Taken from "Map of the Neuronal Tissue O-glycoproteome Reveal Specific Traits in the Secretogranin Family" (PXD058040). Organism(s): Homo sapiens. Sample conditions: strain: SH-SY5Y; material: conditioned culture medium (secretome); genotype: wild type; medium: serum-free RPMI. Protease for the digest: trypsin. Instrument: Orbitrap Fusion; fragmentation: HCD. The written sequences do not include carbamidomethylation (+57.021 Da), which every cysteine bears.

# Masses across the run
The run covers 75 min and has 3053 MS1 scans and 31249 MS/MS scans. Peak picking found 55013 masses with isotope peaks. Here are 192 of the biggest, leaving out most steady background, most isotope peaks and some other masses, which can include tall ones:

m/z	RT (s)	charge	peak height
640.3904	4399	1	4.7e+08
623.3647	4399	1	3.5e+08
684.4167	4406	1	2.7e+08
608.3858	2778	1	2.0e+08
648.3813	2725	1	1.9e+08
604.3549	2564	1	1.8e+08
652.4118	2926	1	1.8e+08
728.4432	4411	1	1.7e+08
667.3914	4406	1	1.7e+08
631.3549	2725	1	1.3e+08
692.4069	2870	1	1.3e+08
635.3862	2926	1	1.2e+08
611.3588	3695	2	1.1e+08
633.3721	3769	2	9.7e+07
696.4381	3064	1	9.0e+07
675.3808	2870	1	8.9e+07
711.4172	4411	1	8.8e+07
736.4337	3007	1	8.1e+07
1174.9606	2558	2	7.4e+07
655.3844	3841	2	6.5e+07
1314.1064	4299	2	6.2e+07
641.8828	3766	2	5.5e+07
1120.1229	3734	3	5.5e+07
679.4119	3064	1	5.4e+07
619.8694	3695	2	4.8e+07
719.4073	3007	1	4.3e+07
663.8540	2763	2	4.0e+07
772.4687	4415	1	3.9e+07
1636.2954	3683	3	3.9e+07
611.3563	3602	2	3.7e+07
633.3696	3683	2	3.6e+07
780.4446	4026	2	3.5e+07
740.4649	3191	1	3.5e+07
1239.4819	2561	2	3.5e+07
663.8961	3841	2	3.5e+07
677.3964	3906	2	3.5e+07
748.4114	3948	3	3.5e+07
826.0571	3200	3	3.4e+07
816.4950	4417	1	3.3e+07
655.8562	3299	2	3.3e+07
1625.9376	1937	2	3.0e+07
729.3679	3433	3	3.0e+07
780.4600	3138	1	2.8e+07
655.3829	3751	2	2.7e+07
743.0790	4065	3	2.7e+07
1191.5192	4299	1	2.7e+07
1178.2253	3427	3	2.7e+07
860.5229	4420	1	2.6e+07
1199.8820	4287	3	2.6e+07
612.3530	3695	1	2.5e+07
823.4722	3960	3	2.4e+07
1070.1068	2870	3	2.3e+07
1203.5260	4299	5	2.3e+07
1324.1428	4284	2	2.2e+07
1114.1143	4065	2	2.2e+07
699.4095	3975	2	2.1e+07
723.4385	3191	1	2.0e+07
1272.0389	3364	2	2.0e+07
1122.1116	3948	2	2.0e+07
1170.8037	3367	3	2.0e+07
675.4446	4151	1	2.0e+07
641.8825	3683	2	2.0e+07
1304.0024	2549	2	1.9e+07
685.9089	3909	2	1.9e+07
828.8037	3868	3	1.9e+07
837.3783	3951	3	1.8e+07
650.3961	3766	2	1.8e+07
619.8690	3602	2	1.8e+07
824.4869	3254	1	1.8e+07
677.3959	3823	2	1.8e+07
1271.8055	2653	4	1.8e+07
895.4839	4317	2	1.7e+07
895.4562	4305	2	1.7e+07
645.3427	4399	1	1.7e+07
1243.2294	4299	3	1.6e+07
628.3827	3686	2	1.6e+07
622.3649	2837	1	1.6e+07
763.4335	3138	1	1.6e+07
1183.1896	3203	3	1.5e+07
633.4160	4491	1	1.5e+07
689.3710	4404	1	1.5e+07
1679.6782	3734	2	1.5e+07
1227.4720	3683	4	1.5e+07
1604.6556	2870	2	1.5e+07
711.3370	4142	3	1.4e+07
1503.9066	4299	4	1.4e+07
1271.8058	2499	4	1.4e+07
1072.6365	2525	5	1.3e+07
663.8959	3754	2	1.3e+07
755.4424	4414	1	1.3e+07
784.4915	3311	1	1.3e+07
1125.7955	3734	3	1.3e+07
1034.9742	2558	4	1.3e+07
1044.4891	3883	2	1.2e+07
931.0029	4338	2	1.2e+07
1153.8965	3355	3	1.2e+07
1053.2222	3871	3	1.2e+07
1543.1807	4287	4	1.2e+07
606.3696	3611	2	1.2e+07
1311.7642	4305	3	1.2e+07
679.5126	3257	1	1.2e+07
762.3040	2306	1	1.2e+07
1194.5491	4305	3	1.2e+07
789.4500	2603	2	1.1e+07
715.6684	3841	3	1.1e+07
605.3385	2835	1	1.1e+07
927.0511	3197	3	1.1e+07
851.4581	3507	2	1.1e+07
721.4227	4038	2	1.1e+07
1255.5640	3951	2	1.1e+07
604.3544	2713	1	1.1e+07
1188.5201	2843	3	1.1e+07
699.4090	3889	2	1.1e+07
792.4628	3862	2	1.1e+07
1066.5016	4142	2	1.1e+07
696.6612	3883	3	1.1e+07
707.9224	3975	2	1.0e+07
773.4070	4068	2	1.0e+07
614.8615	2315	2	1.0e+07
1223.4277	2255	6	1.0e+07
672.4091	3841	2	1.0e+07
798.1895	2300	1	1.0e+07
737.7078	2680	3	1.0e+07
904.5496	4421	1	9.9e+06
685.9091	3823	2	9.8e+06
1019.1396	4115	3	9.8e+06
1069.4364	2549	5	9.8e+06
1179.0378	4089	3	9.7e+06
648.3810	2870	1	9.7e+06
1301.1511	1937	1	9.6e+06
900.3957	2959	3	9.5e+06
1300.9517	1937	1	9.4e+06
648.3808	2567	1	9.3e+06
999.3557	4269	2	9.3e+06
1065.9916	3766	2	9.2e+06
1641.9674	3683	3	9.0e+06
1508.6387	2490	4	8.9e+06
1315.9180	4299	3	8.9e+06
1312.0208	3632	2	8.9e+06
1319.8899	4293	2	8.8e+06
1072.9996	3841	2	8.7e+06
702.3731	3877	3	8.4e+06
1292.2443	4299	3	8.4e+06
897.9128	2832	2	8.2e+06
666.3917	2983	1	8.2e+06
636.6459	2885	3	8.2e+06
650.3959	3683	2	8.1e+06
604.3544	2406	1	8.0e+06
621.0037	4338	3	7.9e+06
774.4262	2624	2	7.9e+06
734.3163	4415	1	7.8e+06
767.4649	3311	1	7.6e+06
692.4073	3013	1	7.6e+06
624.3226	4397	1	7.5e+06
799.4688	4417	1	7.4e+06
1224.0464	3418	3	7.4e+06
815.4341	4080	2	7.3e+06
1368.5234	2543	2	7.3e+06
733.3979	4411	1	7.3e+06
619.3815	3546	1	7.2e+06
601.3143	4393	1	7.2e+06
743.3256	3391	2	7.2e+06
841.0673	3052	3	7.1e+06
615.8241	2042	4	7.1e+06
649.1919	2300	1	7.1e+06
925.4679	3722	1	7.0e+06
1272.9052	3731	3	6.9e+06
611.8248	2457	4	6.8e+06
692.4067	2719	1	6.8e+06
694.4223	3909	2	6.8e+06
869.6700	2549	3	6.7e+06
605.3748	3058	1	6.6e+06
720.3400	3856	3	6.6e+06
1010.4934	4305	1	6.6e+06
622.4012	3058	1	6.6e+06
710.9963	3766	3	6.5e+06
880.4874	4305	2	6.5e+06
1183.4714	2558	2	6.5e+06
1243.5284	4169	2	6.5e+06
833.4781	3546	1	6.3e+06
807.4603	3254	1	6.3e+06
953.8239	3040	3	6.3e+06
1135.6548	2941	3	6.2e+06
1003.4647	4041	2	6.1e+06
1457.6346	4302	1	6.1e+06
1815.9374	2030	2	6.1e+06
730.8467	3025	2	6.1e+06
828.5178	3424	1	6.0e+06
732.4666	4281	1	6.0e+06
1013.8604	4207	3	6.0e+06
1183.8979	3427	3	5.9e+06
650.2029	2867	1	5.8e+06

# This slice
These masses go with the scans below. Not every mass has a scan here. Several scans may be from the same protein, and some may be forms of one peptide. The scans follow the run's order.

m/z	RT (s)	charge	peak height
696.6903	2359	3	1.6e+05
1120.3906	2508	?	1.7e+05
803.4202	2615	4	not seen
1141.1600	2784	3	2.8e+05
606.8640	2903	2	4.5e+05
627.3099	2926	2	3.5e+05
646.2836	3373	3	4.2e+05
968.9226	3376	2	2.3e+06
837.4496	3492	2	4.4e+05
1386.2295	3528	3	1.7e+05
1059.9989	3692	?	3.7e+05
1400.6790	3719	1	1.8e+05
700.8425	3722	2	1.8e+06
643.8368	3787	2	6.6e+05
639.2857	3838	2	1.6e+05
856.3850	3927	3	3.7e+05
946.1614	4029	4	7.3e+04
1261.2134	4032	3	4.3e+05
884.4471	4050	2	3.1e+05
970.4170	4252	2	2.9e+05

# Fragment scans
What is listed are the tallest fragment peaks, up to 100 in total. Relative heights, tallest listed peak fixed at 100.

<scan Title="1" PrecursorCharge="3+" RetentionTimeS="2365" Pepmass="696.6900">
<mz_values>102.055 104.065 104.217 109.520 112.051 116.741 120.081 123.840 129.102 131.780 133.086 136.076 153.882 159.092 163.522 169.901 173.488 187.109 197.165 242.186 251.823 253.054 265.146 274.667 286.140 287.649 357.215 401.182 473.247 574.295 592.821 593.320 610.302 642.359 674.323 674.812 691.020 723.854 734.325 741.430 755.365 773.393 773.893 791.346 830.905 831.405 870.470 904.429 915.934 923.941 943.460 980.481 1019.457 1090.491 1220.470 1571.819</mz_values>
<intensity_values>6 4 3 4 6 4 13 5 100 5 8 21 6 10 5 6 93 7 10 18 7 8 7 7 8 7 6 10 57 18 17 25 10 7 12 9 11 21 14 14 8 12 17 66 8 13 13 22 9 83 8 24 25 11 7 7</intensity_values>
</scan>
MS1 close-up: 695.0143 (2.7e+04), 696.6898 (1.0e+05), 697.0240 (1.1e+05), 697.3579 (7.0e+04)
Best hit: KIWDVVEKADIGCTPGSGR (confidence 99%)
Source protein: Complement C3 (C3, Q2UVX4, Bos taurus), a common contaminant
Ion assignments: 102.055 -> immonium E; 159.092 -> immonium W; 242.186 -> b2; 286.140 -> int DIG; 287.649 -> y6++; 357.215 -> int VEK; 401.182 -> int WDV; 473.247 -> y5; 574.295 -> y6; 592.821 -> b10++; 642.359 -> b5; 674.323 -> y13++; 691.020 -> precursor-NH3+++; 723.854 -> y14++; 734.325 -> y7; 741.430 -> b6; 773.393 -> y15++; 773.893 -> y15++ iso1; 791.346 -> y8; 830.905 -> y16++; 831.405 -> y16++ iso1; 870.470 -> b7; 904.429 -> y9; 923.941 -> y17++; 980.481 -> y18++; 1019.457 -> y10; 1090.491 -> y11

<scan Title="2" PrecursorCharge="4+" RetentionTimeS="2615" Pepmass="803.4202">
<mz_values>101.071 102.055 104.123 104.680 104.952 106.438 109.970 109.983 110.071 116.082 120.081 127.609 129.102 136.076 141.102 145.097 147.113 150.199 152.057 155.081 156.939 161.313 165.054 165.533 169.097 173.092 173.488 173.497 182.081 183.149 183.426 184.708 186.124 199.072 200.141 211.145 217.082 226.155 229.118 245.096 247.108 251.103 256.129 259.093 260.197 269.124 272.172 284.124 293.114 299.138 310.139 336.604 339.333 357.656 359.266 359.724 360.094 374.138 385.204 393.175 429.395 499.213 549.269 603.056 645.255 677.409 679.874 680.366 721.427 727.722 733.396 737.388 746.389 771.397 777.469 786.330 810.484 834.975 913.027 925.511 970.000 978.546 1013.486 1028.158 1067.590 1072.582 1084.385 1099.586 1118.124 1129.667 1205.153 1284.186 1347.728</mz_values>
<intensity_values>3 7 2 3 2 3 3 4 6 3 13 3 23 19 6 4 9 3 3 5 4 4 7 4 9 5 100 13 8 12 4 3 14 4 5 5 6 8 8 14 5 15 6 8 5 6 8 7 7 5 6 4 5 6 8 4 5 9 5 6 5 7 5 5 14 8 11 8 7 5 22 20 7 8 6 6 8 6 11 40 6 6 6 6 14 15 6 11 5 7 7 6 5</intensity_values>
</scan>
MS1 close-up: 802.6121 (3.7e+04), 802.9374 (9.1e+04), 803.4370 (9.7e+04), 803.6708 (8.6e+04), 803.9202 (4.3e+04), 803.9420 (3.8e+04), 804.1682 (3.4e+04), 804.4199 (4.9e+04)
Best hit: ATESGAQSAPLPM(ox)EGVDISPKQDEGVLKVIK (confidence 90%)
Source protein: Peptidyl-prolyl cis-trans isomerase FKBP4 (FKBP4, Q02790)
Ion assignments: 101.071 -> immonium Q; 102.055 -> immonium E; 129.102 -> y1-H2O; 145.097 -> a2; 147.113 -> y1; 155.081 -> b2-H2O; 173.092 -> b2; 260.197 -> y2; 284.124 -> b3-H2O; 359.266 -> y3; 499.213 -> b6-H2O; 677.409 -> y12++; 733.396 -> y20+++; 777.469 -> y14++; 786.330 -> b9-NH3; 834.975 -> y15++; 913.027 -> y17++; 1013.486 -> b11; 1067.590 -> y20-CH4SO++; 1099.586 -> y20++; 1347.728 -> y25++

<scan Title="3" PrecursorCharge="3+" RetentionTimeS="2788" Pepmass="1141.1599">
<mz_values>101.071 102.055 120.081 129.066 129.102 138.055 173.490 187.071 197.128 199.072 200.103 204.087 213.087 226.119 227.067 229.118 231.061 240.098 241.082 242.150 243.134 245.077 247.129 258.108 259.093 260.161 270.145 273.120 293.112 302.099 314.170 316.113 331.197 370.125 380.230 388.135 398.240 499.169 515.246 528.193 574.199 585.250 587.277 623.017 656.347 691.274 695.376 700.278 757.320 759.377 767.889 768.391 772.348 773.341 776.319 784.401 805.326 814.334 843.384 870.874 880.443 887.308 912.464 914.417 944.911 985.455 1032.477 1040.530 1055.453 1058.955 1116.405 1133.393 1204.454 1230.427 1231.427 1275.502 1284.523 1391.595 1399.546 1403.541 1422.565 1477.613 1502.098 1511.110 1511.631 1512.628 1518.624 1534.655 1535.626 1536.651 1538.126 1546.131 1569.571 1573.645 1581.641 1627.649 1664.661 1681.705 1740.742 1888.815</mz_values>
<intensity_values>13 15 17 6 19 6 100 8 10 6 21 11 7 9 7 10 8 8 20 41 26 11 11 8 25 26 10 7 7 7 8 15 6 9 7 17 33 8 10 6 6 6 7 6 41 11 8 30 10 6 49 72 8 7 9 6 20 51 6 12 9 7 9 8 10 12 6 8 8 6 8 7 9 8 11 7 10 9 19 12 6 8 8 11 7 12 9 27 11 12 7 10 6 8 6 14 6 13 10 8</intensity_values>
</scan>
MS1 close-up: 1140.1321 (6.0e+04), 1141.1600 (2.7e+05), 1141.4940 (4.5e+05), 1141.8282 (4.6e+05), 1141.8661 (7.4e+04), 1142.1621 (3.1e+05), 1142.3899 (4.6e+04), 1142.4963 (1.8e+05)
Best hit: KPATPAEDDEDDDIDLFGSDNEEEDKEAAQL (confidence 90%)
Source protein: Elongation factor 1-delta (EEF1D, P29692)
Ion assignments: 101.071 -> immonium Q; 102.055 -> immonium E; 120.081 -> immonium F; 242.150 -> y2-H2O; 243.134 -> y2-NH3; 260.161 -> y2; 270.145 -> int PAT; 314.170 -> y3-NH3; 316.113 -> int AED; 331.197 -> y3; 370.125 -> int EEE-H2O; 380.230 -> b4-H2O; 388.135 -> int EEE; 398.240 -> b4; 528.193 -> int PAEDD; 585.250 -> b11++; 691.274 -> b13-H2O++; 695.376 -> b7; 700.278 -> b13++; 805.326 -> b15-H2O++; 814.334 -> b15++; 870.874 -> b16++; 1032.477 -> y9; 1284.523 -> b12; 1399.546 -> b13; 1477.613 -> y13; 1502.098 -> b27-NH3++; 1512.628 -> b14; 1534.655 -> y14; 1546.131 -> b28++; 1581.641 -> b29++; 1627.649 -> b15; 1681.705 -> y15; 1740.742 -> b16

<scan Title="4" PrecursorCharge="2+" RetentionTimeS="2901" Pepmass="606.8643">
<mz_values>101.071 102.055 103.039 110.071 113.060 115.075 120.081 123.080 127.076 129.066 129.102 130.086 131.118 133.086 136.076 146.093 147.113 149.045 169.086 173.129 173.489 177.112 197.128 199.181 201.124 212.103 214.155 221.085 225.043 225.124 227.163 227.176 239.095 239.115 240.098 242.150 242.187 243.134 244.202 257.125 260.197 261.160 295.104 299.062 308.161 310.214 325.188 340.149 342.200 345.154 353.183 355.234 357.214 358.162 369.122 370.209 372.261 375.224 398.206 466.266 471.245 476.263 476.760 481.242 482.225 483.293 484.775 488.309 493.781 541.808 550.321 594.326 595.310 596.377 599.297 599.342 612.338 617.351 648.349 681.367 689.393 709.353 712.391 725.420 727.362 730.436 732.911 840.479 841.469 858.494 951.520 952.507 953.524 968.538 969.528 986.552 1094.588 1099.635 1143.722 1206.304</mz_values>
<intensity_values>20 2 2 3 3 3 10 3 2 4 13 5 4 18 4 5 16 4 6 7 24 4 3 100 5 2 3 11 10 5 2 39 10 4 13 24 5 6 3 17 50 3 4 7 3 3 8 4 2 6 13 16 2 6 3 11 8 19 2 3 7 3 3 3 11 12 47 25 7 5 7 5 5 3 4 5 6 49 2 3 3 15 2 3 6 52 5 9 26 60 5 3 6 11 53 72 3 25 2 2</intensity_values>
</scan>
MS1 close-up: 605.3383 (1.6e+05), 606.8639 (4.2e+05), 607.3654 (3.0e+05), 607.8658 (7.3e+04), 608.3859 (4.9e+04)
Best hit: ILQQIELDLK (confidence 99%)
Source protein: Eukaryotic initiation factor 4A-I (EIF4A1, P60842)
Ion assignments: 101.071 -> immonium Q; 102.055 -> immonium E; 129.102 -> y1-H2O; 130.086 -> y1-NH3; 147.113 -> y1; 199.181 -> a2; 214.155 -> int LQ-CO; 225.124 -> int IE-H2O; 227.176 -> b2; 242.150 -> int LQ; 242.187 -> y2-H2O; 243.134 -> int IE; 257.125 -> int QQ; 260.197 -> y2; 340.149 -> int ELD-H2O; 342.200 -> int LDL; 355.234 -> b3; 357.214 -> y3-H2O; 358.162 -> int ELD; 370.209 -> int LQQ; 375.224 -> y3; 466.266 -> b4-NH3; 471.245 -> int IELD; 483.293 -> b4; 484.775 -> y8-H2O++; 488.309 -> y4; 493.781 -> y8++; 541.808 -> y9-NH3++; 550.321 -> y9++; 596.377 -> b5; 599.342 -> y5-H2O; 617.351 -> y5; 725.420 -> b6; 730.436 -> y6; 840.479 -> y7-H2O; 841.469 -> y7-NH3; 858.494 -> y7; 953.524 -> b8; 968.538 -> y8-H2O; 969.528 -> y8-NH3; 986.552 -> y8; 1099.635 -> y9

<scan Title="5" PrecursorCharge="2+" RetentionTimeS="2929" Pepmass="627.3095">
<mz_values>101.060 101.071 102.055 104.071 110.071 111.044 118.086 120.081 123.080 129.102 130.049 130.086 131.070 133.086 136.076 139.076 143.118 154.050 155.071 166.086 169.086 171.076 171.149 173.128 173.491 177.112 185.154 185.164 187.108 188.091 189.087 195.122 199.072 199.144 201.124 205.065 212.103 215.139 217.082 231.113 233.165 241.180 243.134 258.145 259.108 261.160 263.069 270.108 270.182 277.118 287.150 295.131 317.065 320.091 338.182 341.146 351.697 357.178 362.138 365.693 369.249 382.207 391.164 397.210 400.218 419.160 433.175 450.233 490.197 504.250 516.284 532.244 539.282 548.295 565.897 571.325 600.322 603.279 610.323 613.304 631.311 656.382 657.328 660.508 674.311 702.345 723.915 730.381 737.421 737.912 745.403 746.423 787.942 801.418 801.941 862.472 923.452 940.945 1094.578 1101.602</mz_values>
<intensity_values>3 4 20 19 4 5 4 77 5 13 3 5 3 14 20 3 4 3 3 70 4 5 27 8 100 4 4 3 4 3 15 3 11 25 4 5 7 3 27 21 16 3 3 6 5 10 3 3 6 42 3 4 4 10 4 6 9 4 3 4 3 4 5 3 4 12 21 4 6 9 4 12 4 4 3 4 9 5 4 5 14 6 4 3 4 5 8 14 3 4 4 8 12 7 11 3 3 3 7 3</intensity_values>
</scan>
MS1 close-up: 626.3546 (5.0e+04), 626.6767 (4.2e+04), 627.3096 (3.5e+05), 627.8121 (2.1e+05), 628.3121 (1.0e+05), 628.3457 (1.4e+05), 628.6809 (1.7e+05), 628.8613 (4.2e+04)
Best hit: VVIGM(ox)DVAASEF (confidence 99%)
Source protein: Alpha-enolase (ENO1, P06733) (or a close relative)
Ion assignments: 102.055 -> immonium E; 120.081 -> immonium F; 166.086 -> y1; 171.149 -> a2; 199.144 -> b2; 270.182 -> int VIG; 277.118 -> y2-H2O; 295.131 -> y2; 320.091 -> int GM(ox)D; 357.178 -> int DVAA; 362.138 -> int M(ox)DV; 369.249 -> b4; 419.160 -> int GM(ox)DV; 433.175 -> int IGM(ox)D; 516.284 -> b5; 613.304 -> b6-H2O; 631.311 -> b6; 730.381 -> b7; 737.421 -> b8-CH4SO; 801.418 -> b8

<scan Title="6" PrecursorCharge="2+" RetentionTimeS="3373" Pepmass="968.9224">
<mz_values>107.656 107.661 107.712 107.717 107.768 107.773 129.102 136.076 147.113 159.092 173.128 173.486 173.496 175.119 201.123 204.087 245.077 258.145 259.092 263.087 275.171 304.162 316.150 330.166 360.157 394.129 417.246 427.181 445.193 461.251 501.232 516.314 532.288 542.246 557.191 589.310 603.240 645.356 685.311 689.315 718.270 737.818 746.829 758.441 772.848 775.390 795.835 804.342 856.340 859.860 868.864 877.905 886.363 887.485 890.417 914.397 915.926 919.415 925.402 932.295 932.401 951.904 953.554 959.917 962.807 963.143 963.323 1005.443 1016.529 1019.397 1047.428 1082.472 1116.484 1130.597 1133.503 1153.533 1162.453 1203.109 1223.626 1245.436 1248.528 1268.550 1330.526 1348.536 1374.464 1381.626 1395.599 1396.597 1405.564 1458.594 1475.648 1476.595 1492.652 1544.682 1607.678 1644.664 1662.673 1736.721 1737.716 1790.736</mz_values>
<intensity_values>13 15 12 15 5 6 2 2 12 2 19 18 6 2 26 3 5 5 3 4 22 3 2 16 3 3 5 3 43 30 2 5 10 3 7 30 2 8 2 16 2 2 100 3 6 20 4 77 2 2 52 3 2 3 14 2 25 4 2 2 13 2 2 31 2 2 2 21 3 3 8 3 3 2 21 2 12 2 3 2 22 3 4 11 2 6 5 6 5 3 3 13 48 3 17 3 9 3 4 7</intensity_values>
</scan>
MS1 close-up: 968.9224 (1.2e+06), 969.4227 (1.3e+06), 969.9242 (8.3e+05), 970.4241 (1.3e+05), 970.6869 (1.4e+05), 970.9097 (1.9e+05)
Best hit: SIEDPFDQDDWGAWQK (confidence 99%)
Source protein: Alpha-enolase (ENO1, P06733)
Ion assignments: 129.102 -> y1-H2O; 147.113 -> y1; 159.092 -> immonium W; 173.128 -> a2; 201.123 -> b2; 245.077 -> int ED; 258.145 -> y2-NH3; 275.171 -> y2; 330.166 -> b3; 360.157 -> int DPF; 427.181 -> b4-H2O; 445.193 -> b4; 461.251 -> y3; 532.288 -> y4; 542.246 -> b5; 589.310 -> y5; 603.240 -> int PFDQD; 689.315 -> b6; 718.270 -> int PFDQDD; 737.818 -> y12-H2O++; 746.829 -> y12++; 775.390 -> y6; 795.835 -> y13-NH3++; 804.342 -> b7; 859.860 -> y14-H2O++; 868.864 -> y14++; 890.417 -> y7; 914.397 -> b8-H2O; 925.402 -> y15++; 932.401 -> b8; 959.917 -> precursor-H2O++; 1005.443 -> y8; 1047.428 -> b9; 1116.484 -> y9-NH3; 1133.503 -> y9; 1162.453 -> b10; 1248.528 -> y10; 1330.526 -> b11-H2O; 1348.536 -> b11; 1395.599 -> y11; 1396.597 -> y11 iso1; 1405.564 -> b12; 1458.594 -> b13-H2O; 1476.595 -> b13; 1492.652 -> y12; 1607.678 -> y13; 1644.664 -> b14-H2O; 1662.673 -> b14; 1736.721 -> y14; 1737.716 -> y14 iso1; 1790.736 -> b15

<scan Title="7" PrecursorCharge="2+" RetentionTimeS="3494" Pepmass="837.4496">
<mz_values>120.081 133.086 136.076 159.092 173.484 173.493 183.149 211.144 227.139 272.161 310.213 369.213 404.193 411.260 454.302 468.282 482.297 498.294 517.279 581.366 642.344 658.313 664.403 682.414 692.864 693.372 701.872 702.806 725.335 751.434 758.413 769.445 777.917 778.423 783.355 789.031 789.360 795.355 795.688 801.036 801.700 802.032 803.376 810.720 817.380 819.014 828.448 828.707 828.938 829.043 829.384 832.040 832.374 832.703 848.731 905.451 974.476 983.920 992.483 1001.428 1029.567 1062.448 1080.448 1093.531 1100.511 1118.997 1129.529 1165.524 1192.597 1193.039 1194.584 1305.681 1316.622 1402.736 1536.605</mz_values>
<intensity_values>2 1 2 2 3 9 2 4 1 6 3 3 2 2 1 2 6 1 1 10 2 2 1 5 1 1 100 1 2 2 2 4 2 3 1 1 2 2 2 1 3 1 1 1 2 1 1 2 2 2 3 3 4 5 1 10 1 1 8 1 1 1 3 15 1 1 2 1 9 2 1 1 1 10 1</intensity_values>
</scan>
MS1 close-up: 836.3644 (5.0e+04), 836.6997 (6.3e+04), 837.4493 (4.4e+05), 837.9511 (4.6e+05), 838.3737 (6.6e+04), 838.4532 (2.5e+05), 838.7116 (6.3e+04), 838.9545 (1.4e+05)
Best hit: TGIPIVTSPYQIHFT (confidence 99%)
Source protein: Complement C3 (C3, Q2UVX4, Bos taurus), a common contaminant
Ion assignments: 120.081 -> immonium F; 136.076 -> immonium Y; 183.149 -> int IP-CO; 211.144 -> int IP; 272.161 -> b3; 310.213 -> int PIV; 369.213 -> b4; 404.193 -> y3; 411.260 -> int PIVT; 454.302 -> a5; 482.297 -> b5; 498.294 -> int PIVTS; 517.279 -> y4; 581.366 -> b6; 664.403 -> b7-H2O; 682.414 -> b7; 692.864 -> y12-H2O++; 693.372 -> y12-H2O++ iso1; 701.872 -> y12++; 751.434 -> b8-H2O; 758.413 -> y13++; 769.445 -> b8; 777.917 -> b14++; 778.423 -> b14++ iso1; 828.448 -> precursor-H2O++; 828.938 -> precursor-NH3++; 905.451 -> y7; 974.476 -> y8-H2O; 992.483 -> y8; 1029.567 -> b10; 1093.531 -> y9; 1192.597 -> y10; 1305.681 -> y11; 1402.736 -> y12

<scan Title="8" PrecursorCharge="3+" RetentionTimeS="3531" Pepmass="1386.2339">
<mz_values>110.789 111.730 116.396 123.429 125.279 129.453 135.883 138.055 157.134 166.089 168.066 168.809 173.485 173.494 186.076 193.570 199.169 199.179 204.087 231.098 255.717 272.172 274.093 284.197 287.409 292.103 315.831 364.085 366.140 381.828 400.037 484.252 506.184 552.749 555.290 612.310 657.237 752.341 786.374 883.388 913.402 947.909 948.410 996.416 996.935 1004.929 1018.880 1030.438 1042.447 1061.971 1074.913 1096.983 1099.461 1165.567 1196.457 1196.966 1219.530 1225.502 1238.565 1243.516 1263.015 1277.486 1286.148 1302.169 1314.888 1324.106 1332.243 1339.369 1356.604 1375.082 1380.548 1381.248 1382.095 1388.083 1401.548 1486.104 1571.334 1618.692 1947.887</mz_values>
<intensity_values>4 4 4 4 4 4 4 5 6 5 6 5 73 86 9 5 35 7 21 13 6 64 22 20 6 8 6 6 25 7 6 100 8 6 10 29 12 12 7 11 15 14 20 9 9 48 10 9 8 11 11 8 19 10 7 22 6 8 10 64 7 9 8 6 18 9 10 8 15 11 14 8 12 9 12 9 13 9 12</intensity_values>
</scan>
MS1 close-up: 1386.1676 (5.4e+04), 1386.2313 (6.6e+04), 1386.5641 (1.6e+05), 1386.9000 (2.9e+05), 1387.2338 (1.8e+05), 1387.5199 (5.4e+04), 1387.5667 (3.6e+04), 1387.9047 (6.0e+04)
Best hit: ALVPEM(ox)EDEDEEDDSEDAINEFDFLGSGEDGEGAPDPR (confidence 90%)
Source protein: Striatin-4 (STRN4, Q9NRL3)
Ion assignments: 157.134 -> a2; 272.172 -> y2; 284.197 -> b3; 484.252 -> y4; 555.290 -> y5; 612.310 -> y6; 752.341 -> y15++; 786.374 -> b7; 883.388 -> y17++; 913.402 -> y9; 947.909 -> y18++; 948.410 -> y18++ iso1; 996.416 -> y19-NH3++; 1004.929 -> y19++; 1030.438 -> b9; 1042.447 -> y10; 1096.983 -> y21++; 1099.461 -> y11; 1225.502 -> y13-H2O; 1243.516 -> y13; 1356.604 -> y14; 1380.548 -> precursor-NH3+++; 1618.692 -> y16

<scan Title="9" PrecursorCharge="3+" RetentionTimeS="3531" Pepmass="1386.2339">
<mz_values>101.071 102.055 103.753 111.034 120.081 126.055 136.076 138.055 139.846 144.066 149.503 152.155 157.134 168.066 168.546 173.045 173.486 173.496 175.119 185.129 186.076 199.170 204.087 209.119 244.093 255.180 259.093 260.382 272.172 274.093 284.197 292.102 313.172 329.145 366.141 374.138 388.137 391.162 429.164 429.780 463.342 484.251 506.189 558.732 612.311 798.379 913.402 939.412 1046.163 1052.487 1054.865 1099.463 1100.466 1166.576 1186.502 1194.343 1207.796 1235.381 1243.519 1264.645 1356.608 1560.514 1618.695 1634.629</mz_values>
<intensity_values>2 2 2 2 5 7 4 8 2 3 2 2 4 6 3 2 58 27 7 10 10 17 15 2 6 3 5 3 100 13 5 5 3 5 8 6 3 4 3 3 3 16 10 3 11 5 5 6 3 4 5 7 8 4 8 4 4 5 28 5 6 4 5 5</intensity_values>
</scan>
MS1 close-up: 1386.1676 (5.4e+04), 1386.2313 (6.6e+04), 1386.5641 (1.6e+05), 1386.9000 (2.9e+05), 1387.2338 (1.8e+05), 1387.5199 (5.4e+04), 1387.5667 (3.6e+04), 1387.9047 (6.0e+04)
Same precursor as scan 8 and at about the same time. Shared peaks include that scan's y2, y4, y6, y9, y11, y13, y14 and y16.
Best hit: ALVPEM(ox)EDEDEEDDSEDAINEFDFLGSGEDGEGAPDPR (confidence 90%)
Source protein: Striatin-4 (STRN4, Q9NRL3)
Ion assignments: 102.055 -> immonium E; 120.081 -> immonium F; 157.134 -> a2; 175.119 -> y1; 185.129 -> b2; 244.093 -> int NE; 259.093 -> int EE; 272.172 -> y2; 284.197 -> b3; 374.138 -> int PEM(ox); 391.162 -> int NEF; 484.251 -> y4; 506.189 -> int NEFD; 612.311 -> y6; 798.379 -> y8; 913.402 -> y9; 1099.463 -> y11; 1100.466 -> y11 iso1; 1186.502 -> y12; 1243.519 -> y13; 1356.608 -> y14; 1618.695 -> y16

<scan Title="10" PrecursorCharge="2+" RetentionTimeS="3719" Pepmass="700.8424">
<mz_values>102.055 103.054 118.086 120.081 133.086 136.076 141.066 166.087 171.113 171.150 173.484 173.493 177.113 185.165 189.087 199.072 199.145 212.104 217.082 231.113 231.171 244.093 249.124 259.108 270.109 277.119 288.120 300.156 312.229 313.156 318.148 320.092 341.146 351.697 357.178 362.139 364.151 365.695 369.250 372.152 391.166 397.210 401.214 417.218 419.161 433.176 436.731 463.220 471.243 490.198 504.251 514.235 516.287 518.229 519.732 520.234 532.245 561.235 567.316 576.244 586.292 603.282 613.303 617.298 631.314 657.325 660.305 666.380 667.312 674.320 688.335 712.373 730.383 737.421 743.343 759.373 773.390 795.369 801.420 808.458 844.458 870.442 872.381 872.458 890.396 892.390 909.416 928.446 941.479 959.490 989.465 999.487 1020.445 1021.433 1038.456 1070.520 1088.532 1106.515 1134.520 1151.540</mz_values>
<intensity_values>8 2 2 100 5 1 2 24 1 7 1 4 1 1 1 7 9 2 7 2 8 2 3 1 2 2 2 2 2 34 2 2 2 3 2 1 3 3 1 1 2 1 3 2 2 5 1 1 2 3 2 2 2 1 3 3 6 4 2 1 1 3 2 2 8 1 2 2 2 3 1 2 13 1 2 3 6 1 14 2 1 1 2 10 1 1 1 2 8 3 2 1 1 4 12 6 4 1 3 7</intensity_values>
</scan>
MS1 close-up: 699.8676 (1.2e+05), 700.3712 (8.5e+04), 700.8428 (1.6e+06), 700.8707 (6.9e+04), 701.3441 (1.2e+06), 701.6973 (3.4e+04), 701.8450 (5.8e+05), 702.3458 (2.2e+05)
Compared with scan 5, the neutral mass is about 147.07 Da heavier. Recurring here: scan 5's b2, b4, b5, b6, b7, b8 and y1.
Best hit: VVIGM(ox)DVAASEFF (confidence 99%)
Source protein: Alpha-enolase (ENO1, P06733)
Ion assignments: 102.055 -> immonium E; 120.081 -> immonium F; 166.087 -> y1; 171.113 -> int IG; 171.150 -> a2; 189.087 -> int SE-CO; 199.072 -> int SE-H2O; 199.145 -> b2; 217.082 -> int SE; 249.124 -> int EF-CO; 259.108 -> int EF-H2O; 270.109 -> int ASE-H2O; 277.119 -> int EF; 288.120 -> int ASE; 312.229 -> b3; 313.156 -> y2; 318.148 -> int IGM(ox); 320.092 -> int GM(ox)D; 357.178 -> int DVAA; 362.139 -> int M(ox)DV; 364.151 -> int SEF; 369.250 -> b4; 417.218 -> int VIGM(ox); 419.161 -> int GM(ox)DV; 433.176 -> int IGM(ox)D; 516.287 -> b5; 567.316 -> b6-CH4SO; 613.303 -> b6-H2O; 631.314 -> b6; 666.380 -> b7-CH4SO; 712.373 -> b7-H2O; 730.383 -> b7; 737.421 -> b8-CH4SO; 801.420 -> b8; 808.458 -> b9-CH4SO; 844.458 -> a9; 872.458 -> b9; 941.479 -> b10-H2O; 959.490 -> b10; 1070.520 -> b11-H2O; 1088.532 -> b11

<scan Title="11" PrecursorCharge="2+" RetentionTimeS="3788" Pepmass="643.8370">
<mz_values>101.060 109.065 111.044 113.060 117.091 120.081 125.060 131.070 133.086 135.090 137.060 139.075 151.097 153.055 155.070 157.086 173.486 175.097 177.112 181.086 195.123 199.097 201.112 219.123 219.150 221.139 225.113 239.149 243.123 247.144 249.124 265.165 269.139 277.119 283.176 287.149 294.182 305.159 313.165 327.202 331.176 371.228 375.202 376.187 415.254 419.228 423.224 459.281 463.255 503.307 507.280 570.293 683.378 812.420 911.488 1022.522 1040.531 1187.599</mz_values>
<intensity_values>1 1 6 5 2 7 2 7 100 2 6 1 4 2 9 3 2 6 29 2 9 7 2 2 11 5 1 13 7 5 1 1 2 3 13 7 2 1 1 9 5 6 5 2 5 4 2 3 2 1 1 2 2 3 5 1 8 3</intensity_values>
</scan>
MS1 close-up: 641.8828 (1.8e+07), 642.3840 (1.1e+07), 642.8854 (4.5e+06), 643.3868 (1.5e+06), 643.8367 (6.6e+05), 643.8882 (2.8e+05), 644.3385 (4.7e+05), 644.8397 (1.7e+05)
Best hit: VFEVELFEFK (confidence 90%)
Source protein: Peptidyl-prolyl cis-trans isomerase FKBP4 (FKBP4, Q02790)
Ion assignments: 120.081 -> immonium F; 219.150 -> a2; 247.144 -> b2; 294.182 -> y2; 376.187 -> b3; 423.224 -> y3; 570.293 -> y4; 683.378 -> y5; 812.420 -> y6; 911.488 -> y7; 1022.522 -> y8-H2O; 1040.531 -> y8; 1187.599 -> y9

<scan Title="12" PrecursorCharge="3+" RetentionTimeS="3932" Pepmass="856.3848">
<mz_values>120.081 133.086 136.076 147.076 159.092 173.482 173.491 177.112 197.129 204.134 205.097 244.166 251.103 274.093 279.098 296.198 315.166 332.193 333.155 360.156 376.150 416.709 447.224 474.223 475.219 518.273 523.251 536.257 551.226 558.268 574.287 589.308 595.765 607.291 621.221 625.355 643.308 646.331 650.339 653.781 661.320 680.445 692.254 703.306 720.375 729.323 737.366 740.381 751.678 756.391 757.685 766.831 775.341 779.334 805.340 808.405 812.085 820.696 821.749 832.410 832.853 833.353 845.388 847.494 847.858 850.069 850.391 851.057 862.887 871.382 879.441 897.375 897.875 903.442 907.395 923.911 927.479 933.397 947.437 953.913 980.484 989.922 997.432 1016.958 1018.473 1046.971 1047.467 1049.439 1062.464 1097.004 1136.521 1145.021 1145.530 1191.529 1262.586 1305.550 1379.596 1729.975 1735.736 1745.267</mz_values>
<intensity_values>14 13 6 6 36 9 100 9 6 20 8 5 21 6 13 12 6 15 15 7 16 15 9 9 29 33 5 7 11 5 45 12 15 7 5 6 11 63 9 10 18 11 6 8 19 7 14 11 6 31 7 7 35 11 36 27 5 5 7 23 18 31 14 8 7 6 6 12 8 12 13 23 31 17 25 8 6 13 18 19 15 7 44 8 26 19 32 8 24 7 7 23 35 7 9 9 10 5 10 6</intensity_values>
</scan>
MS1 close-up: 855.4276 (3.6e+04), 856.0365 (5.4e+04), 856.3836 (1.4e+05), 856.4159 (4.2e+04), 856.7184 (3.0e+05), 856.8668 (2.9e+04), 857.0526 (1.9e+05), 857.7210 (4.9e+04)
Best hit: no confident match

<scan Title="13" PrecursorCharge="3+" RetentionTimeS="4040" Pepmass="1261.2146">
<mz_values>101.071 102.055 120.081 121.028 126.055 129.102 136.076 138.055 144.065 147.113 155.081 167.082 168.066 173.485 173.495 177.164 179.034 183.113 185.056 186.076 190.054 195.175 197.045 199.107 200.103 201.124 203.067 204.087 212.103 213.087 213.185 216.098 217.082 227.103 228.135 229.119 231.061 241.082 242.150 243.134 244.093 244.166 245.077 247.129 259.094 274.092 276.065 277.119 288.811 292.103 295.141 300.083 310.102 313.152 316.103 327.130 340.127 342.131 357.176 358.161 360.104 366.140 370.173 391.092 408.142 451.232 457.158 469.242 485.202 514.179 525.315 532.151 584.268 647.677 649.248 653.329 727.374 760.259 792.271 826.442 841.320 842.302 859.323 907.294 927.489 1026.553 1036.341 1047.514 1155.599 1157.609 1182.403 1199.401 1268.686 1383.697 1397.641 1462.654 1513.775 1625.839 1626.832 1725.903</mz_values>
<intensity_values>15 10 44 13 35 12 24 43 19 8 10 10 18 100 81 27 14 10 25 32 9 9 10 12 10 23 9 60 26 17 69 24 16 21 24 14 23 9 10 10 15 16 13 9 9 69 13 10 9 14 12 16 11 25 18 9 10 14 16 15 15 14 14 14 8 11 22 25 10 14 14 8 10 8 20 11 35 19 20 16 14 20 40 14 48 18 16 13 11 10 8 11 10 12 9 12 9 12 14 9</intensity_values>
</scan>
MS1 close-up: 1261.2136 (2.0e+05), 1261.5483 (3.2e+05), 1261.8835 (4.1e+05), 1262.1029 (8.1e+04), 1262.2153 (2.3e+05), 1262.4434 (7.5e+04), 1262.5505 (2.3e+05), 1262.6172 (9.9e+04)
Best hit: DCDPNTGVPDEDGYDDEYVLEDLEVTVSDHIQK (confidence 90%)
Source protein: Coatomer subunit gamma-2 (COPG2, Q9UBF2)
Ion assignments: 101.071 -> immonium Q; 102.055 -> immonium E; 129.102 -> y1-H2O; 136.076 -> immonium Y; 147.113 -> y1; 276.065 -> b2; 391.092 -> b3; 525.315 -> y4; 727.374 -> y6; 760.259 -> b7; 826.442 -> y7; 841.320 -> b8-H2O; 842.302 -> b8-NH3; 859.323 -> b8; 927.489 -> y8; 1026.553 -> y9; 1155.599 -> y10; 1268.686 -> y11; 1625.839 -> y14; 1626.832 -> y14 iso1

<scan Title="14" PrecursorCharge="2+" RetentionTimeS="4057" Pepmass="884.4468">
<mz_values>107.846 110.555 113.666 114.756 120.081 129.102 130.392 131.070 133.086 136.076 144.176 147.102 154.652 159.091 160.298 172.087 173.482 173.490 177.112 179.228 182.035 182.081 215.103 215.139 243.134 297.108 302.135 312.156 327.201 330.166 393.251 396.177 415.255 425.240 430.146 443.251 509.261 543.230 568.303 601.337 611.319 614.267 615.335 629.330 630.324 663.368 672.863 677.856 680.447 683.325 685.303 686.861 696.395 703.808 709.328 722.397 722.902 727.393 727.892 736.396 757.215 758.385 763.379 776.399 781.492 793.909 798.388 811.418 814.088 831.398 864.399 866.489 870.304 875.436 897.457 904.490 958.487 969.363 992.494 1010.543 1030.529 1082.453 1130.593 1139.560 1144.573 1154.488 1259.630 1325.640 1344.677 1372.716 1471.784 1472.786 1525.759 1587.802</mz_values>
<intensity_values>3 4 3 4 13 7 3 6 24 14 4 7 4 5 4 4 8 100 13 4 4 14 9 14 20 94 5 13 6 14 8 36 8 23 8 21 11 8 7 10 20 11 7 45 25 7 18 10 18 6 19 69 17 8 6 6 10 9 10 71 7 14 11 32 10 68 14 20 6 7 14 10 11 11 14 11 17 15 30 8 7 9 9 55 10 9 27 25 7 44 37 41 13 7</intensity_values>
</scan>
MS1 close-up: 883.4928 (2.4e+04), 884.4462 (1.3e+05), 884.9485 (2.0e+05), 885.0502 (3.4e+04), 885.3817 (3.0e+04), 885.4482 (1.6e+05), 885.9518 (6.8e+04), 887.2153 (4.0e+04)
Best hit: EISLWFKPEELVDY (confidence 99%)
Source protein: Nucleoside diphosphate kinase B (NME2, P22392)
Ion assignments: 120.081 -> immonium F; 136.076 -> immonium Y; 159.091 -> immonium W; 182.081 -> y1; 215.103 -> int VD; 215.139 -> a2; 243.134 -> b2; 297.108 -> y2; 312.156 -> b3-H2O; 330.166 -> b3; 396.177 -> y3; 415.255 -> a4; 425.240 -> b4-H2O; 443.251 -> b4; 509.261 -> y4; 601.337 -> a5; 611.319 -> b5-H2O; 629.330 -> b5; 630.324 -> b10++; 677.856 -> b11-H2O++; 683.325 -> int PEELVD; 686.861 -> b11++; 727.393 -> b12-H2O++; 727.892 -> b12-H2O++ iso1; 736.396 -> b12++; 758.385 -> b6-H2O; 763.379 -> y12++; 776.399 -> b6; 793.909 -> b13++; 811.418 -> y13-NH3++; 864.399 -> y7; 875.436 -> precursor-H2O++; 904.490 -> b7; 992.494 -> y8; 1130.593 -> b9; 1139.560 -> y9; 1259.630 -> b10; 1325.640 -> y10; 1372.716 -> b11; 1471.784 -> b12; 1472.786 -> b12 iso1; 1525.759 -> y12

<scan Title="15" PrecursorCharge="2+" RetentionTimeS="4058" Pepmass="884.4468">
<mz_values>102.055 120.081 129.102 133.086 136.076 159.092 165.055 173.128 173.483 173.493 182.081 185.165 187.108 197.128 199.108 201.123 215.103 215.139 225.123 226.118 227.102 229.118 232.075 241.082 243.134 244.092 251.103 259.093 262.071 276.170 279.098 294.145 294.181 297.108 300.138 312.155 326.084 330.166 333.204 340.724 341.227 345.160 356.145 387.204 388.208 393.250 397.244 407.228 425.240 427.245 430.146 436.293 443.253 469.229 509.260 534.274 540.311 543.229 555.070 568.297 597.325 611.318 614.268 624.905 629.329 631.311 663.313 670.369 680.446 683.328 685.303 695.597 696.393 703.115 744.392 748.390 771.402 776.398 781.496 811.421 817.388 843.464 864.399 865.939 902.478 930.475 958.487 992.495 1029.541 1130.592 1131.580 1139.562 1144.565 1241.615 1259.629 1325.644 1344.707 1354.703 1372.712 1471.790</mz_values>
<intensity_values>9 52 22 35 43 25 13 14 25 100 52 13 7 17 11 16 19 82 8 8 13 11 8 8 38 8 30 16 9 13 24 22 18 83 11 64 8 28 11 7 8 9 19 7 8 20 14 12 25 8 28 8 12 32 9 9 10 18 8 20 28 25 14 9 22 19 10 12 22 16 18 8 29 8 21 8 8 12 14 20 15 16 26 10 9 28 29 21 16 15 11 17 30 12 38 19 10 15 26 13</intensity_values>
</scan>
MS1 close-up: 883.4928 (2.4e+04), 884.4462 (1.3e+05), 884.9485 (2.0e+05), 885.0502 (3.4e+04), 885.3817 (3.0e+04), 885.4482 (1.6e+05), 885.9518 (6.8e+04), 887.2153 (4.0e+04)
The same precursor as scan 14 and at about the same time. Recurring here: that scan's b12, y1, y2, y4, y7, y8, y9 and y10.
Best hit: EISLWFKPEELVDY (confidence 99%)
Source protein: Nucleoside diphosphate kinase B (NME2, P22392)
Ion assignments: 102.055 -> a1; 120.081 -> immonium F; 136.076 -> immonium Y; 159.092 -> immonium W; 173.128 -> int IS-CO; 182.081 -> y1; 187.108 -> int VD-CO; 199.108 -> int PE-CO; 201.123 -> int IS; 215.103 -> int VD; 215.139 -> a2; 225.123 -> b2-H2O; 227.102 -> int PE; 241.082 -> int EE-H2O; 243.134 -> b2; 259.093 -> int EE; 276.170 -> int FK; 279.098 -> y2-H2O; 297.108 -> y2; 312.155 -> b3-H2O; 330.166 -> b3; 356.145 -> int PEE; 387.204 -> int SLW; 425.240 -> b4-H2O; 443.253 -> b4; 469.229 -> int PEEL; 509.260 -> y4; 534.274 -> int SLWF; 568.297 -> int PEELV; 611.318 -> b5-H2O; 629.329 -> b5; 683.328 -> int PEELVD; 776.398 -> b6; 864.399 -> y7; 992.495 -> y8; 1130.592 -> b9; 1139.562 -> y9; 1241.615 -> b10-H2O; 1259.629 -> b10; 1325.644 -> y10; 1354.703 -> b11-H2O; 1372.712 -> b11; 1471.790 -> b12

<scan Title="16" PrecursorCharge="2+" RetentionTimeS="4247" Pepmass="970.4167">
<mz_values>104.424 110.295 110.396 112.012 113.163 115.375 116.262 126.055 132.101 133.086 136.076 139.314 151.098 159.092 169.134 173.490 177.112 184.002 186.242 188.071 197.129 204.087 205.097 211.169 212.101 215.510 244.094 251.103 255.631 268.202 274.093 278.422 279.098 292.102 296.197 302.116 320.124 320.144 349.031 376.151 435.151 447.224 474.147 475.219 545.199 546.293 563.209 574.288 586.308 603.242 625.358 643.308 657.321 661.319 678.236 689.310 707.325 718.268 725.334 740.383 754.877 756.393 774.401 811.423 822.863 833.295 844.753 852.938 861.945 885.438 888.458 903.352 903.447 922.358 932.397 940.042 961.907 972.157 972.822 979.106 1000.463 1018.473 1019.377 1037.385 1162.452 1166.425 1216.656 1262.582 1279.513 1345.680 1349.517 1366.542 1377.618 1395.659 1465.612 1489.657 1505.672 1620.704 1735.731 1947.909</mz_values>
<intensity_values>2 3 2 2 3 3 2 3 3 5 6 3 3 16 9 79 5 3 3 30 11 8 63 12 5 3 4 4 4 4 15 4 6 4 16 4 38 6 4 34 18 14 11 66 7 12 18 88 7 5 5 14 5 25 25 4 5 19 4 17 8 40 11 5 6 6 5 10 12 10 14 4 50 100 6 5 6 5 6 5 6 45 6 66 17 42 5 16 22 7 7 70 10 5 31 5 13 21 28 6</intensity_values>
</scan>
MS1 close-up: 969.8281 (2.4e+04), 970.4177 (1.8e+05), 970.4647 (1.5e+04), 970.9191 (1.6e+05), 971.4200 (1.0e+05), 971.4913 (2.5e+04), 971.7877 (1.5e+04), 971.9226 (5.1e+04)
Best hit: DYPVVSIEDPFDQDDW (confidence 99%)
Source protein: Alpha-enolase (ENO1, P06733) (or a close relative)
Ion assignments: 136.076 -> immonium Y; 159.092 -> immonium W; 169.134 -> int PV-CO; 197.129 -> int PV; 205.097 -> y1; 244.094 -> int DQ; 251.103 -> a2; 279.098 -> b2; 296.197 -> int PVV; 302.116 -> y2-H2O; 320.124 -> y2; 376.151 -> b3; 435.151 -> y3; 447.224 -> a4; 474.147 -> int DQDD; 475.219 -> b4; 545.199 -> y4-H2O; 546.293 -> a5; 563.209 -> y4; 574.288 -> b5; 603.242 -> int PFDQD; 625.358 -> int PVVSIE; 643.308 -> b6-H2O; 661.319 -> b6; 678.236 -> y5; 718.268 -> int PFDQDD; 756.393 -> b7-H2O; 774.401 -> b7; 885.438 -> b8-H2O; 903.447 -> b8; 922.358 -> y7; 961.907 -> precursor-NH3++; 1000.463 -> b9-H2O; 1018.473 -> b9; 1019.377 -> y8-H2O; 1037.385 -> y8; 1166.425 -> y9; 1279.513 -> y10; 1349.517 -> y11-NH3; 1366.542 -> y11; 1377.618 -> b12; 1465.612 -> y12; 1505.672 -> b13; 1620.704 -> b14; 1735.731 -> b15

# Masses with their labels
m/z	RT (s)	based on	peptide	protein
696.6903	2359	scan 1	KIWDVVEKADIGCTPGSGR	C3 of Bos taurus, a contaminant
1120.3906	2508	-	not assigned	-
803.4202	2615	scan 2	ATESGAQSAPLPM(ox)EGVDISPKQDEGVLKVIK	FKBP4
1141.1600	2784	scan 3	KPATPAEDDEDDDIDLFGSDNEEEDKEAAQL	EEF1D
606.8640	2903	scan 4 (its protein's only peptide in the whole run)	ILQQIELDLK	EIF4A1 (rests on one peptide)
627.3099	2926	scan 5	VVIGM(ox)DVAASEF	ENO1 (or a close relative)
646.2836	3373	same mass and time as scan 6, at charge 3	SIEDPFDQDDWGAWQK	ENO1
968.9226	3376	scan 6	SIEDPFDQDDWGAWQK	ENO1
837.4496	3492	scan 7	TGIPIVTSPYQIHFT	C3 of Bos taurus, a contaminant
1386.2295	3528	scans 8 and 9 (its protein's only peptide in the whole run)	ALVPEM(ox)EDEDEEDDSEDAINEFDFLGSGEDGEGAPDPR	STRN4 (rests on one peptide)
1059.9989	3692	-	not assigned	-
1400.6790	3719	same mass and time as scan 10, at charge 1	VVIGM(ox)DVAASEFF	ENO1
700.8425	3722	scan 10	VVIGM(ox)DVAASEFF	ENO1
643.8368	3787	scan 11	VFEVELFEFK	FKBP4
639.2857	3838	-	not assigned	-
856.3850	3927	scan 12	not assigned	-
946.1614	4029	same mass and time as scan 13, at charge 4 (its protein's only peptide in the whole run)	DCDPNTGVPDEDGYDDEYVLEDLEVTVSDHIQK	COPG2 (rests on one peptide)
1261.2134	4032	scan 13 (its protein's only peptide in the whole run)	DCDPNTGVPDEDGYDDEYVLEDLEVTVSDHIQK	COPG2 (rests on one peptide)
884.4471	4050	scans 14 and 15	EISLWFKPEELVDY	NME2
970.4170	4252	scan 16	DYPVVSIEDPFDQDDW	ENO1 (or a close relative)

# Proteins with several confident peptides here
- Scans 1 and 7: 2 peptides of Complement C3 (C3, Q2UVX4, Bos taurus), a common contaminant. These scans cover residues 343-357 and 613-631 of its 1661 residues.
- Scans 2 and 11: 2 peptides of Peptidyl-prolyl cis-trans isomerase FKBP4 (FKBP4, Q02790). These scans cover residues 8-38 and 129-138 of its 459 residues.
- Scans 5, 6, 10 and 16: 4 peptides of Alpha-enolase (ENO1, P06733). These scans cover residues 240-252 and 286-306 of its 434 residues. 2 of the peptides could also come from a close relative.